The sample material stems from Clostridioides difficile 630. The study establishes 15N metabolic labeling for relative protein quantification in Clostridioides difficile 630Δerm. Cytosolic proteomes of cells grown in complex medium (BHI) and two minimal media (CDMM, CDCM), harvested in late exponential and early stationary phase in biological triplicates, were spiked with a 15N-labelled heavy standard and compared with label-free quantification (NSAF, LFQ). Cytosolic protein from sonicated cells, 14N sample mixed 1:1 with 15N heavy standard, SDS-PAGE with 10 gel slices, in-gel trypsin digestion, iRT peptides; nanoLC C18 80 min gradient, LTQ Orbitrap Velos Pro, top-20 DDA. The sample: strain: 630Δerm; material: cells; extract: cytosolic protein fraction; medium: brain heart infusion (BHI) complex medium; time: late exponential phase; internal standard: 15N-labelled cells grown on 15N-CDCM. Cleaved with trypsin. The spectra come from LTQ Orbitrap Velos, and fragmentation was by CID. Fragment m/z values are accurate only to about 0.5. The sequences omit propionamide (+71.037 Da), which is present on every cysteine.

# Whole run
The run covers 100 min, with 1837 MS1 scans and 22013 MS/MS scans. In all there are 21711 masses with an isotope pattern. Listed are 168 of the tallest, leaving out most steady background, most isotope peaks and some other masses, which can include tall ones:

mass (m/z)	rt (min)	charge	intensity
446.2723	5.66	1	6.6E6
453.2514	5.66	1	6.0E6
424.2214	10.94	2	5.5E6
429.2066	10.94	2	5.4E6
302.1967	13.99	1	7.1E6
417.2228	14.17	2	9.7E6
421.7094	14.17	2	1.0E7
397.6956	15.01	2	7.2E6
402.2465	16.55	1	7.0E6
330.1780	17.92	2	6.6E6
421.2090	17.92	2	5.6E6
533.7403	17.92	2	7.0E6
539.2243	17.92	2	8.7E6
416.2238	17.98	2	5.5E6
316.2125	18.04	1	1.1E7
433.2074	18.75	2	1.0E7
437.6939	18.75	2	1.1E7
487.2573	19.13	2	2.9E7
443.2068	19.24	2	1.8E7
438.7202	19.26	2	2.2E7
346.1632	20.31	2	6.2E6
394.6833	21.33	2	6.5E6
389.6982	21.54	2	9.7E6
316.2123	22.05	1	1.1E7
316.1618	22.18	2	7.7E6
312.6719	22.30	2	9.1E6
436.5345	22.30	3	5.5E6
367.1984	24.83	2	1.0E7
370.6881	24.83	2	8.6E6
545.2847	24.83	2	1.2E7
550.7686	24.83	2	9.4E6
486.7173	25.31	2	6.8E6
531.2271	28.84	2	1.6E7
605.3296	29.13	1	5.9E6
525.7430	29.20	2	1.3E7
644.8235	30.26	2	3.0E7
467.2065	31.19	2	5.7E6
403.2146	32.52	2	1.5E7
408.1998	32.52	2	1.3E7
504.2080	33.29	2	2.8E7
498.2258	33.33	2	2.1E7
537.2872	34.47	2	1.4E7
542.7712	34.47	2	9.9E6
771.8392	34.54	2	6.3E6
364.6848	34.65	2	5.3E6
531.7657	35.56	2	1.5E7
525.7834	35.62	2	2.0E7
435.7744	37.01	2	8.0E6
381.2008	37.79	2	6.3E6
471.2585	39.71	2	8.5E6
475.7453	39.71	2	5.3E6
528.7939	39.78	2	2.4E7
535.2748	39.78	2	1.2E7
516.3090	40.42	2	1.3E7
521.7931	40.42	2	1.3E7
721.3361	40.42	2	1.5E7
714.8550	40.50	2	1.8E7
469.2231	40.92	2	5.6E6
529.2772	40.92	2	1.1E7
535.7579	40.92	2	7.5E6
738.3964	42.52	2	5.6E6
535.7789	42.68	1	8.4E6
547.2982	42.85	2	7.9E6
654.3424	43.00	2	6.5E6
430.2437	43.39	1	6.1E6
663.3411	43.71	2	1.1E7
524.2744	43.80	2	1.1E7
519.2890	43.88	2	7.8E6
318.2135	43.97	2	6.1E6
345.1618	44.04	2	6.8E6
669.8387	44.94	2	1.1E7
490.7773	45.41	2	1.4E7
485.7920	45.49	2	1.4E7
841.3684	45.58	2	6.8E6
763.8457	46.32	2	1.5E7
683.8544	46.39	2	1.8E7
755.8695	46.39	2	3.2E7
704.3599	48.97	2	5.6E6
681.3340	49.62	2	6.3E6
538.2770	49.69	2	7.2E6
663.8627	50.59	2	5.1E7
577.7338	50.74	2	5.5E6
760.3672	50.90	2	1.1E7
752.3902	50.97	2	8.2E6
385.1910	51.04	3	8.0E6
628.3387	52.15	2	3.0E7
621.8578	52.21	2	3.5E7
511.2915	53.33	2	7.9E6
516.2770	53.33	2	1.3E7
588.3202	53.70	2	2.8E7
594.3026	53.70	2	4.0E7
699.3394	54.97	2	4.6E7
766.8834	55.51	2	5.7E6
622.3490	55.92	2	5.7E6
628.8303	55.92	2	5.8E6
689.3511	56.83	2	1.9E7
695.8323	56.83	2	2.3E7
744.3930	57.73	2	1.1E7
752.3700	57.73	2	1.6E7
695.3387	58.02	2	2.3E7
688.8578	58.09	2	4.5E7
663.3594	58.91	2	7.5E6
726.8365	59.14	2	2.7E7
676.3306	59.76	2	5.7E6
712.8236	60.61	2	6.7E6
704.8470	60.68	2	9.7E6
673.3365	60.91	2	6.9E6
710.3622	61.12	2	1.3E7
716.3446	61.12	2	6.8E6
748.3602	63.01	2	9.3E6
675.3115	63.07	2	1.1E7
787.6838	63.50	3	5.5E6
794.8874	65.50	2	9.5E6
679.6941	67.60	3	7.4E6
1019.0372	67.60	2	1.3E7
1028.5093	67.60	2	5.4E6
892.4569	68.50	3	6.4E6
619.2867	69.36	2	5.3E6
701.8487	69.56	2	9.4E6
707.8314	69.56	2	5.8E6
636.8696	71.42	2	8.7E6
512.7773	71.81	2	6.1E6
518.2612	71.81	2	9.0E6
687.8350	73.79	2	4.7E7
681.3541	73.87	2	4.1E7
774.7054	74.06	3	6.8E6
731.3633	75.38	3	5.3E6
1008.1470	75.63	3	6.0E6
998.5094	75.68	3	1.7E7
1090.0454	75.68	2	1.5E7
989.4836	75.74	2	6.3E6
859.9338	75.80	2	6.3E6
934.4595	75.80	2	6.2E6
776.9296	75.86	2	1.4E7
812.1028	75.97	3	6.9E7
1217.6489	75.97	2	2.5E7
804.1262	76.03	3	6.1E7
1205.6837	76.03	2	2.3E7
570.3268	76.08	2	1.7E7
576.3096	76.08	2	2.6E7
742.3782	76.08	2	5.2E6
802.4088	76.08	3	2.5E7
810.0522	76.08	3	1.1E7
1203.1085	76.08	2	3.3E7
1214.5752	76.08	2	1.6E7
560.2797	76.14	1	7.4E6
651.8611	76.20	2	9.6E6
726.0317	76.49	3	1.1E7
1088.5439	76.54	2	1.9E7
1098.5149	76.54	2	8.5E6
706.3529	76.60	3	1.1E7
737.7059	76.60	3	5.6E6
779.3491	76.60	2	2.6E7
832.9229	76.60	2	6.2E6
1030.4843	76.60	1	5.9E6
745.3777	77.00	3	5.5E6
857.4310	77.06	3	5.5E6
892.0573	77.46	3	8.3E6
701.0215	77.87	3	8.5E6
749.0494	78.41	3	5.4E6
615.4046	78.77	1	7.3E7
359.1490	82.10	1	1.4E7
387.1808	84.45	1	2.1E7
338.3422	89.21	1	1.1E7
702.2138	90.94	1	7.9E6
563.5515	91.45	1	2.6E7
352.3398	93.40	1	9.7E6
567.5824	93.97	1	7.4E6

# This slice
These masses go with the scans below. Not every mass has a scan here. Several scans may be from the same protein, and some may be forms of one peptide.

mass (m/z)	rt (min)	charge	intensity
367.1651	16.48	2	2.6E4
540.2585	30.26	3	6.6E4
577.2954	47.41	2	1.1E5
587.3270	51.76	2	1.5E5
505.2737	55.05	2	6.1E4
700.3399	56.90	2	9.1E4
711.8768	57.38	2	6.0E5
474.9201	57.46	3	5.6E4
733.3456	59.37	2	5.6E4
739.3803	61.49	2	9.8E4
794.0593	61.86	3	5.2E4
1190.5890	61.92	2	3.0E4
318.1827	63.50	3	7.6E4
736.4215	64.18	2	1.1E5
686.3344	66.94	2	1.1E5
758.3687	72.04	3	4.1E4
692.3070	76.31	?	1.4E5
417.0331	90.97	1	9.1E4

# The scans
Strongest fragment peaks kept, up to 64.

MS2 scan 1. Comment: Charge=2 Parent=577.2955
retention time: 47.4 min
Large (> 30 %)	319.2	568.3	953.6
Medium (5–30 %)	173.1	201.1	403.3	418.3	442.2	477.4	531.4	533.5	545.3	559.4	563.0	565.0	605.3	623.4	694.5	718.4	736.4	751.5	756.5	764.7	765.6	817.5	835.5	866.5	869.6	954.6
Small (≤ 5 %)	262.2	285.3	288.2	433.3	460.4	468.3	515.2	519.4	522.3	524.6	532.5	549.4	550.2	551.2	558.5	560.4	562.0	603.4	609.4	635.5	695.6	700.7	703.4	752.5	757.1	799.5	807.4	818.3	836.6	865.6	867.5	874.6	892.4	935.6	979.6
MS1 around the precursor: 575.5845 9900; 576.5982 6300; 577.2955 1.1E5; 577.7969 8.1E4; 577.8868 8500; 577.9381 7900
Peak assignments: 262.2 -> y2+; 319.2 -> y3+; 418.3 -> y4+; 531.4 -> y5+; 694.5 -> y6+; 751.5 -> y7+; 866.5 -> y8+; 953.6 -> y9+; 477.4 -> y9++; 201.1 -> b2+; 288.2 -> b3+; 403.3 -> b4+; 460.4 -> b5+; 623.4 -> b6+; 736.4 -> b7+; 835.5 -> b8+; 892.4 -> b9+; 979.6 -> b10+; 935.6 -> y9-H2O+; 442.2 -> b5-H2O+; 605.3 -> b6-H2O+; 718.4 -> b7-H2O+; 817.5 -> b8-H2O+; 874.6 -> b9-H2O+; 173.1 -> a2+; 568.3 -> precursor-H2O++; 532.5 -> y5+ isotope; 695.6 -> y6+ isotope; 752.5 -> y7+ isotope; 818.3 -> b8-H2O+ isotope; 836.6 -> b8+ isotope; 867.5 -> y8+ isotope; 954.6 -> y9+ isotope
Peptide: SLSDGYLVGSR
Probability correct: 0.99
Protein: DNA polymerase III PolC-type (polC, Q18BG8)

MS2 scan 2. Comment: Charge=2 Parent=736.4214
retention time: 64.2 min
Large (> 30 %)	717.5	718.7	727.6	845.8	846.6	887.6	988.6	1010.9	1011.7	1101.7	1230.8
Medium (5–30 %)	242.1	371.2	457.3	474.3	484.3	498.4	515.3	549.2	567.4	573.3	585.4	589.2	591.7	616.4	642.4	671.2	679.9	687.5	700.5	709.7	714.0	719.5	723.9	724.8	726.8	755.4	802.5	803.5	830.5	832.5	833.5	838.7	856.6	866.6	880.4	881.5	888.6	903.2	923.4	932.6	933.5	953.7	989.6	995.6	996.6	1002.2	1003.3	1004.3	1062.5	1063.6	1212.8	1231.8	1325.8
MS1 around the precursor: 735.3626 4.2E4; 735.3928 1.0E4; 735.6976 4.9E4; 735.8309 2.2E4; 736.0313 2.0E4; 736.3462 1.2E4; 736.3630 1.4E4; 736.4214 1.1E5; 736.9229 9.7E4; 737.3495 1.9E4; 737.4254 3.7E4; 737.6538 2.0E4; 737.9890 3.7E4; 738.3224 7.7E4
Peak assignments: 616.4 -> y5+; 717.5 -> y6+; 830.5 -> y7+; 887.6 -> y8+; 988.6 -> y9+; 1101.7 -> y10+; 1230.8 -> y11+; 679.9 -> y12++; 242.1 -> b2+; 371.2 -> b3+; 484.3 -> b4+; 585.4 -> b5+; 642.4 -> b6+; 755.4 -> b7+; 856.6 -> b8+; 1325.8 -> b12+; 700.5 -> y6-NH3+; 567.4 -> b5-H2O+; 838.7 -> b8-H2O+; 1212.8 -> b11+ or y11-H2O+; 727.6 -> precursor-H2O++; 888.6 -> y8+ isotope; 989.6 -> y9+ isotope; 1231.8 -> y11+ isotope
Peptide: IQELTGITNELIK
Probability correct: 0.99
Protein: DNA polymerase III PolC-type (polC, Q18BG8)

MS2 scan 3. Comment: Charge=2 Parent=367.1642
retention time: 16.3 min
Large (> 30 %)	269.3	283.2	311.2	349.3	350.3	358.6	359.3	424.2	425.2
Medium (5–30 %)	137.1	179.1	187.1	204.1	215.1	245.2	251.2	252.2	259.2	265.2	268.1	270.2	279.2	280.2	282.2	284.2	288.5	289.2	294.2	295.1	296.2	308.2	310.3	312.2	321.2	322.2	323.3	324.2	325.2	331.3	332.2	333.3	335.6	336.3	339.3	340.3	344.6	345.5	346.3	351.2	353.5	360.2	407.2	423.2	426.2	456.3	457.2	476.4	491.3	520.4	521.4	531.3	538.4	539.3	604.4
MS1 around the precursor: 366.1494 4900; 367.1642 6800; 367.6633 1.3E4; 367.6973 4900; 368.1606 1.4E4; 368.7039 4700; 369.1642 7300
Peak assignments: nothing assigned
Peptide: no peptide assigned

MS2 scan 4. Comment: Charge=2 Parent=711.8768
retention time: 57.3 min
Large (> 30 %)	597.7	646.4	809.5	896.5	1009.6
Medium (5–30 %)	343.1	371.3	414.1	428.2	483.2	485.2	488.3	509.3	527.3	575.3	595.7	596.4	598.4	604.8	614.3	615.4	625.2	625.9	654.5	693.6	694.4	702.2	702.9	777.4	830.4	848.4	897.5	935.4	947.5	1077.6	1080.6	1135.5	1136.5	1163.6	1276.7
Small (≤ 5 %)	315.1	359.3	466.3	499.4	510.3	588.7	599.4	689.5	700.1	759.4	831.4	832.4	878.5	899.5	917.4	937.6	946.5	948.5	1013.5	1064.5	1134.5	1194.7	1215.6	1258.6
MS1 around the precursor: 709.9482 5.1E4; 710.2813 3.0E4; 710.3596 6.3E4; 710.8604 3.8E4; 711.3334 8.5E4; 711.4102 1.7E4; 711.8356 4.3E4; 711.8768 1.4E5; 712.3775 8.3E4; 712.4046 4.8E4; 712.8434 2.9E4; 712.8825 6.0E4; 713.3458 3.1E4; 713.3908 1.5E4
Peak assignments: 359.3 -> y3+; 488.3 -> y4+; 575.3 -> y5+; 646.4 -> y6+; 809.5 -> y7+; 896.5 -> y8+; 1009.6 -> y9+; 1080.6 -> y10+; 604.8 -> y11++; 343.1 -> b3+; 414.1 -> b4+; 527.3 -> b5+; 614.3 -> b6+; 777.4 -> b7+; 848.4 -> b8+; 935.4 -> b9+; 1064.5 -> b10+; 1163.6 -> b11+; 1276.7 -> b12+; 878.5 -> y8-H2O+; 509.3 -> b5-H2O+; 759.4 -> b7-H2O+; 830.4 -> b8-H2O+; 917.4 -> b9-H2O+; 1258.6 -> b12-H2O+; 315.1 -> a3+; 499.4 -> a5+; 702.9 -> precursor-H2O++; 615.4 -> b6+ isotope; 897.5 -> y8+ isotope
Peptide: VDQALSYASEVIK
Probability correct: 0.99
Protein: Alanine--tRNA ligase (alaS, Q18BE7)

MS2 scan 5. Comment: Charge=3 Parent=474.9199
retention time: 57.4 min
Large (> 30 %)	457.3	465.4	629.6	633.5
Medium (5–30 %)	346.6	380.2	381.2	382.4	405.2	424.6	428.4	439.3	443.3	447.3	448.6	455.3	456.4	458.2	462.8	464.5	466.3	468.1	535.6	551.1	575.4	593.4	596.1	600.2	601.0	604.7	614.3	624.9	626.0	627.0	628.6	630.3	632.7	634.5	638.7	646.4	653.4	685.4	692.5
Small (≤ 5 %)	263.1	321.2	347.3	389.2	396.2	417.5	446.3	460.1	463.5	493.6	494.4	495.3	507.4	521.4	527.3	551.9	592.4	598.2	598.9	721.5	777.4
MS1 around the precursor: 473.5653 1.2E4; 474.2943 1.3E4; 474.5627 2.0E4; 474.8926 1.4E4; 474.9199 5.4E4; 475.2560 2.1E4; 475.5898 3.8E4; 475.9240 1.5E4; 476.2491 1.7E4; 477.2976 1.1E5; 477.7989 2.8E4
Same neutral mass as scan 4, at another charge and at about the same time. The peaks in common include scan 4's b5+, b6+, b7+, y5+ and y6+.
Peak assignments: 575.4 -> y5+; 646.4 -> y6+; 527.3 -> b5+; 614.3 -> b6+; 777.4 -> b7+; 380.2 -> b7-H2O++; 629.6 -> b12-H2O++
Peptide: VDQALSYASEVIK
Probability correct: 0.90
Protein: Alanine--tRNA ligase (alaS, Q18BE7)

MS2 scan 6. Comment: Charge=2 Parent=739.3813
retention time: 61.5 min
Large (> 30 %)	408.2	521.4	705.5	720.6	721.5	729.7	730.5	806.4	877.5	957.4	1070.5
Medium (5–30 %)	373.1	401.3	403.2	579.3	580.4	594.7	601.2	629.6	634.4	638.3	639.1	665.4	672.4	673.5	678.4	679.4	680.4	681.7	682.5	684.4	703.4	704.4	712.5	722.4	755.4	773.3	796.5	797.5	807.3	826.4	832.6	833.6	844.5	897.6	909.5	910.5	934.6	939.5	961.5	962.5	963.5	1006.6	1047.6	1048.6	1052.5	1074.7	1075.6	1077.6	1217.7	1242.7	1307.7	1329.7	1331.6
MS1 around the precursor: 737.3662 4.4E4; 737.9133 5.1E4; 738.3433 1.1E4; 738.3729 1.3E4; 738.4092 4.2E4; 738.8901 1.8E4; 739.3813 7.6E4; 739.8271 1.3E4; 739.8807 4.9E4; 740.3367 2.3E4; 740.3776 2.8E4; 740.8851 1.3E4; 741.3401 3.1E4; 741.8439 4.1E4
Peak assignments: 408.2 -> y3+; 521.4 -> y4+; 634.4 -> y5+; 705.5 -> y6+; 806.4 -> y7+; 877.5 -> y8+; 1006.6 -> y9+; 1077.6 -> y10+; 1307.7 -> y12+; 401.3 -> b4+; 601.2 -> b6+; 672.4 -> b7+; 773.3 -> b8+; 844.5 -> b9+; 957.4 -> b10+; 1070.5 -> b11+; 1217.7 -> b12+; 1331.6 -> b13+; 755.4 -> b8-H2O+; 826.4 -> b9-H2O+; 939.5 -> b10-H2O+; 1052.5 -> b11-H2O+; 373.1 -> a4+; 673.5 -> b7+ isotope; 807.3 -> y7+ isotope
Peptide: AVDDAEATALIFNK
Probability correct: 0.99
Protein: DNA polymerase III PolC-type (polC, Q18BG8)

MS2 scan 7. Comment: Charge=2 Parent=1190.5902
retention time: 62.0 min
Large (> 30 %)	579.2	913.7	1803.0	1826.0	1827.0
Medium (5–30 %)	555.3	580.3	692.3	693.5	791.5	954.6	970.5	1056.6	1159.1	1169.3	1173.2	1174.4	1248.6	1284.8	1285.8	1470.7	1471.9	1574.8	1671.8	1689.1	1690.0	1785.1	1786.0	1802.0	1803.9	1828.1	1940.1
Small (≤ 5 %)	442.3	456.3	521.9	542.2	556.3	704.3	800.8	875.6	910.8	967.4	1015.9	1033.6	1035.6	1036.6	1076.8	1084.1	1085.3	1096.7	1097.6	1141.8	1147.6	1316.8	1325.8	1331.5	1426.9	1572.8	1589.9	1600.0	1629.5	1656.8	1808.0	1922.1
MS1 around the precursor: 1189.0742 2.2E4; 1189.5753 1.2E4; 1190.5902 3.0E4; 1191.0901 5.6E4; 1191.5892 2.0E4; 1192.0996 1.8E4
Peak assignments: 579.2 -> y5+; 692.3 -> y6+; 791.5 -> y7+; 954.6 -> y8+; 1284.8 -> y11+; 1470.7 -> y13+; 1600.0 -> y14+; 1826.0 -> y16+; 913.7 -> y16++; 1076.8 -> y19++; 442.3 -> b4+; 555.3 -> b5+; 967.4 -> b9+; 1096.7 -> b10+; 1325.8 -> b12+; 1426.9 -> b13+; 1589.9 -> b14+; 1689.1 -> b15+; 1802.0 -> b16+; 1808.0 -> y16-H2O+; 1922.1 -> y17-NH3+; 1572.8 -> b14-NH3+; 1671.8 -> b15-NH3+; 1785.1 -> b16-NH3+; 556.3 -> b5+ isotope; 580.3 -> y5+ isotope; 693.5 -> y6+ isotope; 1097.6 -> b10+ isotope; 1690.0 -> b15+ isotope; 1786.0 -> b16-NH3+ isotope
Peptide: EVNVIPEEGETQTYVIPYGSR
Probability correct: 0.99
Protein: DNA-directed RNA polymerase subunit beta' (rpoC, Q18CF3)

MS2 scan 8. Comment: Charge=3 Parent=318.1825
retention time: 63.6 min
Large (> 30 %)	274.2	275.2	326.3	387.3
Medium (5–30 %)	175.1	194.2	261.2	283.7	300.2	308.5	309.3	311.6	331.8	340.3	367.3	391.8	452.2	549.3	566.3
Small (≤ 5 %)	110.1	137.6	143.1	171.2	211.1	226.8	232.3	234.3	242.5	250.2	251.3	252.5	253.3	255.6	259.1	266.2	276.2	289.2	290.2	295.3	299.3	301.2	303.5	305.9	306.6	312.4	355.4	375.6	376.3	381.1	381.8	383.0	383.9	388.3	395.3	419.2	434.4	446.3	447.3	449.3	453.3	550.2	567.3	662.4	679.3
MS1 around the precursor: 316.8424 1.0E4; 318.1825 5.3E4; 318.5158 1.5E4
Peak assignments: 175.1 -> y1+; 274.2 -> y2+; 387.3 -> y3+; 194.2 -> y3++; 251.3 -> y4++; 391.8 -> y7++; 452.2 -> b5+; 566.3 -> b6+; 283.7 -> b6++; 340.3 -> b7++; 290.2 -> b3-H2O+; 549.3 -> b6-NH3+; 143.1 -> a2+; 388.3 -> y3+ isotope; 453.3 -> b5+ isotope; 550.2 -> b6-NH3+ isotope; 567.3 -> b6+ isotope
Peptide: GIHSGNIVR
Probability correct: 0.99
Protein: Alanine--tRNA ligase (alaS, Q18BE7)

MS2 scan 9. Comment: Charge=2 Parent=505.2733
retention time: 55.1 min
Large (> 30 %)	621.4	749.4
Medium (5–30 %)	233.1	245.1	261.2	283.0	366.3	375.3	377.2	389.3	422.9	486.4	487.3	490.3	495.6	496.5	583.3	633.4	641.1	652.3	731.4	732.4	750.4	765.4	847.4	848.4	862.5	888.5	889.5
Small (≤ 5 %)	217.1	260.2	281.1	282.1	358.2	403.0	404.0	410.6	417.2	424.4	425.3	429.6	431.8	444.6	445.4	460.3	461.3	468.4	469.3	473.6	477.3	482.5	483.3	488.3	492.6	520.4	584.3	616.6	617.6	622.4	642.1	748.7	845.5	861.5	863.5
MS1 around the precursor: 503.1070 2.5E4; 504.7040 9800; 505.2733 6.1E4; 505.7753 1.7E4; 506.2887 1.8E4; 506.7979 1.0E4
Peak assignments: 377.2 -> y3+; 490.3 -> y4+; 621.4 -> y5+; 749.4 -> y6+; 862.5 -> y7+; 261.2 -> b2+; 389.3 -> b3+; 520.4 -> b4+; 633.4 -> b5+; 731.4 -> y6-H2O+; 732.4 -> y6-NH3+; 233.1 -> a2+; 622.4 -> y5+ isotope; 750.4 -> y6+ isotope
Peptide: FLQMLTEK
Probability correct: 0.99
Protein: DNA polymerase III PolC-type (polC, Q18BG8)

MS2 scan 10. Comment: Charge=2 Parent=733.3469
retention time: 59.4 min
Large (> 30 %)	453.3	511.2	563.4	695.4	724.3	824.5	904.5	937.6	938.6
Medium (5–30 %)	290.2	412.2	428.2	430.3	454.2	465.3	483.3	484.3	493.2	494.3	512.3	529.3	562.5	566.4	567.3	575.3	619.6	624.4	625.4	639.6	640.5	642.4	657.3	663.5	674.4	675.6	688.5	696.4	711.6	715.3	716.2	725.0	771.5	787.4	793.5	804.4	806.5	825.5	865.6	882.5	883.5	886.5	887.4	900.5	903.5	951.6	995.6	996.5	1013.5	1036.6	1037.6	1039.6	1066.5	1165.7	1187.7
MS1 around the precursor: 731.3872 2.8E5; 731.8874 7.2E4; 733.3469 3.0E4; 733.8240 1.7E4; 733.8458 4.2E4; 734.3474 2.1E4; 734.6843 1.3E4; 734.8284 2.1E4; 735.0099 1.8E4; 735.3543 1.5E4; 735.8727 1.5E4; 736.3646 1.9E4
Peak assignments: 290.2 -> y2+; 453.3 -> y3+; 566.4 -> y4+; 695.4 -> y5+; 824.5 -> y6+; 937.6 -> y7+; 1036.6 -> y8+; 1165.7 -> y9+; 430.3 -> b4+; 529.3 -> b5+; 642.4 -> b6+; 771.5 -> b7+; 900.5 -> b8+; 1013.5 -> b9+; 806.5 -> y6-H2O+; 412.2 -> b4-H2O+; 511.2 -> b5-H2O+; 624.4 -> b6-H2O+; 882.5 -> b8-H2O+; 995.6 -> b9-H2O+; 724.3 -> precursor-H2O++; 454.2 -> y3+ isotope; 567.3 -> y4+ isotope; 696.4 -> y5+ isotope; 825.5 -> y6+ isotope; 938.6 -> y7+ isotope; 1037.6 -> y8+ isotope
Peptide: EGNEVIEEIYDR
Probability correct: 0.99
Protein: DNA-directed RNA polymerase subunit beta' (rpoC, Q18CF3)

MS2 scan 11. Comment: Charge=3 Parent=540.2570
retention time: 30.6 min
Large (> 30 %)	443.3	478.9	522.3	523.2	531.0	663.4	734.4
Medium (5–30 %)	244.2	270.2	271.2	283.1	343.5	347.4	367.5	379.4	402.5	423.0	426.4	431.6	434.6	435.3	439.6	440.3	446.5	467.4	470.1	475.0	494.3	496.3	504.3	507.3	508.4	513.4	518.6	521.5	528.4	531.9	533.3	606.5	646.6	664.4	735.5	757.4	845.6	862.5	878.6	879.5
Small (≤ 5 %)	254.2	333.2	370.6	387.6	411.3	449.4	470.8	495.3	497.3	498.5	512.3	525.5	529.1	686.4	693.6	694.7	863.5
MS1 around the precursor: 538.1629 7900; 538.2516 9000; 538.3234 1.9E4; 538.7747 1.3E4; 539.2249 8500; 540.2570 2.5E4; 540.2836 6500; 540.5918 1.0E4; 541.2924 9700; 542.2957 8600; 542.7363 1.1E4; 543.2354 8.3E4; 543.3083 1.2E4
Peak assignments: 333.2 -> y3+; 606.5 -> y6+; 663.4 -> y7+; 734.4 -> y8+; 862.5 -> y9+; 467.4 -> y10++; 270.2 -> b6++; 686.4 -> b7+; 757.4 -> b8+; 379.4 -> b8++; 443.3 -> b9++; 478.9 -> b10++; 507.3 -> b11++; 423.0 -> y9-H2O++; 522.3 -> b6-NH3+; 470.1 -> b10-H2O++; 521.5 -> y16+++ or b6-H2O+; 664.4 -> y7+ isotope; 735.5 -> y8+ isotope; 863.5 -> y9+ isotope
Peptide: GGGRPNM[Oxidation]AQAGASDVSK
Probability correct: 0.99
Protein: Alanine--tRNA ligase (alaS, Q18BE7)

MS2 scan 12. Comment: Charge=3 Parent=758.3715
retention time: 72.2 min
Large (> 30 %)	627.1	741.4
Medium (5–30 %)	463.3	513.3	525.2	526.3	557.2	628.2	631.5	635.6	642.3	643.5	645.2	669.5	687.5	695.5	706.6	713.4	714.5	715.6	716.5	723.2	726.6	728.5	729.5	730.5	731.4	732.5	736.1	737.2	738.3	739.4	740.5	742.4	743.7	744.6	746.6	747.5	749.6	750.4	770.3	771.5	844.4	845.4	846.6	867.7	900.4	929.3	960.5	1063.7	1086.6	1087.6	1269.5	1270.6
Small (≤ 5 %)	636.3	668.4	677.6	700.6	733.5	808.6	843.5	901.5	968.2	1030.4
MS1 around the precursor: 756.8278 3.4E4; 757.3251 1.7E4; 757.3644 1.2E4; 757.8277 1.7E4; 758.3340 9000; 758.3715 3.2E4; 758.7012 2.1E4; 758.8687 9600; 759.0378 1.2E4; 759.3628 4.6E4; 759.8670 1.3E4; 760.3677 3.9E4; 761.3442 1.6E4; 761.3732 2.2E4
Peak assignments: nothing assigned
Peptide: unidentified

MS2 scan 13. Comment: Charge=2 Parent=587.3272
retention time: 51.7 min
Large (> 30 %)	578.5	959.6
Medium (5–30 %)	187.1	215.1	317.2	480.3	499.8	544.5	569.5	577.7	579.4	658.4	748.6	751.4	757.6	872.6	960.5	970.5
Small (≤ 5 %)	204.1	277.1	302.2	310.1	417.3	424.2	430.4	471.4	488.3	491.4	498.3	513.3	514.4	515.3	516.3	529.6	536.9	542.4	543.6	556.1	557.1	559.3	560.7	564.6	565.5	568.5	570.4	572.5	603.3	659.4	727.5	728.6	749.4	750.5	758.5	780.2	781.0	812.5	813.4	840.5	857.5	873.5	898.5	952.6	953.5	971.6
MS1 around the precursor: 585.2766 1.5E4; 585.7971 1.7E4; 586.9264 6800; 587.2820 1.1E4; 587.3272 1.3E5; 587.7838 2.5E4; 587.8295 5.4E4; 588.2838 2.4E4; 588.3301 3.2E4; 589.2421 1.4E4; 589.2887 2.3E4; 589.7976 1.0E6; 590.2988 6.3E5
Peak assignments: 204.1 -> y2+; 317.2 -> y3+; 430.4 -> y4+; 544.5 -> y5+; 658.4 -> y6+; 757.6 -> y7+; 872.6 -> y8+; 959.6 -> y9+; 480.3 -> y9++; 215.1 -> b2+; 417.3 -> b4+; 516.3 -> b5+; 857.5 -> b8+; 970.5 -> b9+; 498.3 -> b5-H2O+; 840.5 -> b8-NH3+; 952.6 -> b9-H2O+; 953.5 -> b9-NH3+; 187.1 -> a2+ or y2-NH3+; 578.5 -> precursor-H2O++; 659.4 -> y6+ isotope; 758.5 -> y7+ isotope; 873.5 -> y8+ isotope; 960.5 -> y9+ isotope; 971.6 -> b9+ isotope
Peptide: TLSDVNNILGK
Probability correct: 0.99
Protein: DNA polymerase III PolC-type (polC, Q18BG8)

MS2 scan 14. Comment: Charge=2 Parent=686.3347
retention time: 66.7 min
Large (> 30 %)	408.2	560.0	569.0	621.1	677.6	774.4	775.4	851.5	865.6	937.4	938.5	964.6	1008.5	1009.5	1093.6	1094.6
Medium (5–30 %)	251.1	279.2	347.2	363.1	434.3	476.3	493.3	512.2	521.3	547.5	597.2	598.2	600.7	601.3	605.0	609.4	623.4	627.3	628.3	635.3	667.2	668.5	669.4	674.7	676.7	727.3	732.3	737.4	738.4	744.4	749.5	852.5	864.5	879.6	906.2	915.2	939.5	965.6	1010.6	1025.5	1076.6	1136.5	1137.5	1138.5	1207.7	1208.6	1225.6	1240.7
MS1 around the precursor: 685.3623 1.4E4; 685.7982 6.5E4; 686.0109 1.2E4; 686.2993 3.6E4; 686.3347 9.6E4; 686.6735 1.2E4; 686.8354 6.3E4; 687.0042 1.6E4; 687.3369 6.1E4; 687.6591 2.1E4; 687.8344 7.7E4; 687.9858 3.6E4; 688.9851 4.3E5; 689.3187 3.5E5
Peak assignments: 347.2 -> y3+; 476.3 -> y4+; 623.4 -> y5+; 737.4 -> y6+; 851.5 -> y7+; 964.6 -> y8+; 1093.6 -> y9+; 547.5 -> y9++; 1240.7 -> y10+; 621.1 -> y10++; 279.2 -> b2+; 408.2 -> b3+; 521.3 -> b4+; 635.3 -> b5+; 1025.5 -> b8+; 1225.6 -> b10+; 732.3 -> b6-NH3+; 879.6 -> b7-NH3+; 1008.5 -> b8-NH3+; 1207.7 -> b10-H2O+; 251.1 -> a2+; 493.3 -> a4+; 677.6 -> precursor-H2O++; 738.4 -> y6+ isotope; 852.5 -> y7+ isotope; 965.6 -> y8+ isotope; 1009.5 -> b8-NH3+ isotope; 1094.6 -> y9+ isotope
Peptide: MFELNNFESIK
Probability correct: 0.99
Protein: DNA-directed RNA polymerase subunit beta' (rpoC, Q18CF3)

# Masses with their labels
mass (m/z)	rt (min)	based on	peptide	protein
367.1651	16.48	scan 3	unassigned	-
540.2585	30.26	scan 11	GGGRPNM[Oxidation]AQAGASDVSK	alaS
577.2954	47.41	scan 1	SLSDGYLVGSR	polC
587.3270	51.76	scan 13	TLSDVNNILGK	polC
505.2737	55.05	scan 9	FLQMLTEK	polC
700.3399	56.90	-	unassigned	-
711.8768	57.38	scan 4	VDQALSYASEVIK	alaS
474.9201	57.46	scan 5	VDQALSYASEVIK	alaS
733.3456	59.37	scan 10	EGNEVIEEIYDR	rpoC
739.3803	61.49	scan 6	AVDDAEATALIFNK	polC
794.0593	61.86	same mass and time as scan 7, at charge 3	EVNVIPEEGETQTYVIPYGSR	rpoC
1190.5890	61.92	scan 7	EVNVIPEEGETQTYVIPYGSR	rpoC
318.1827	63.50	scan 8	GIHSGNIVR	alaS
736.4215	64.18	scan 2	IQELTGITNELIK	polC
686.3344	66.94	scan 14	MFELNNFESIK	rpoC
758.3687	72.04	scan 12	unassigned	-
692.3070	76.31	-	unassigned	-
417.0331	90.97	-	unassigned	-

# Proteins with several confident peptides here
- Scans 1, 2, 6, 9 and 13: 5 peptides of DNA polymerase III PolC-type (polC, Q18BG8). These scans cover residues 466-478, 562-583, 587-597 and 868-878 of its 1432 residues.
- Scans 4, 5, 8 and 11: 3 peptides of Alanine--tRNA ligase (alaS, Q18BE7). These scans cover residues 828-836 and 846-875 of its 879 residues.
- Scans 7, 10 and 14: 3 peptides of DNA-directed RNA polymerase subunit beta' (rpoC, Q18CF3). These scans cover residues 1-11, 803-814 and 960-980 of its 1161 residues.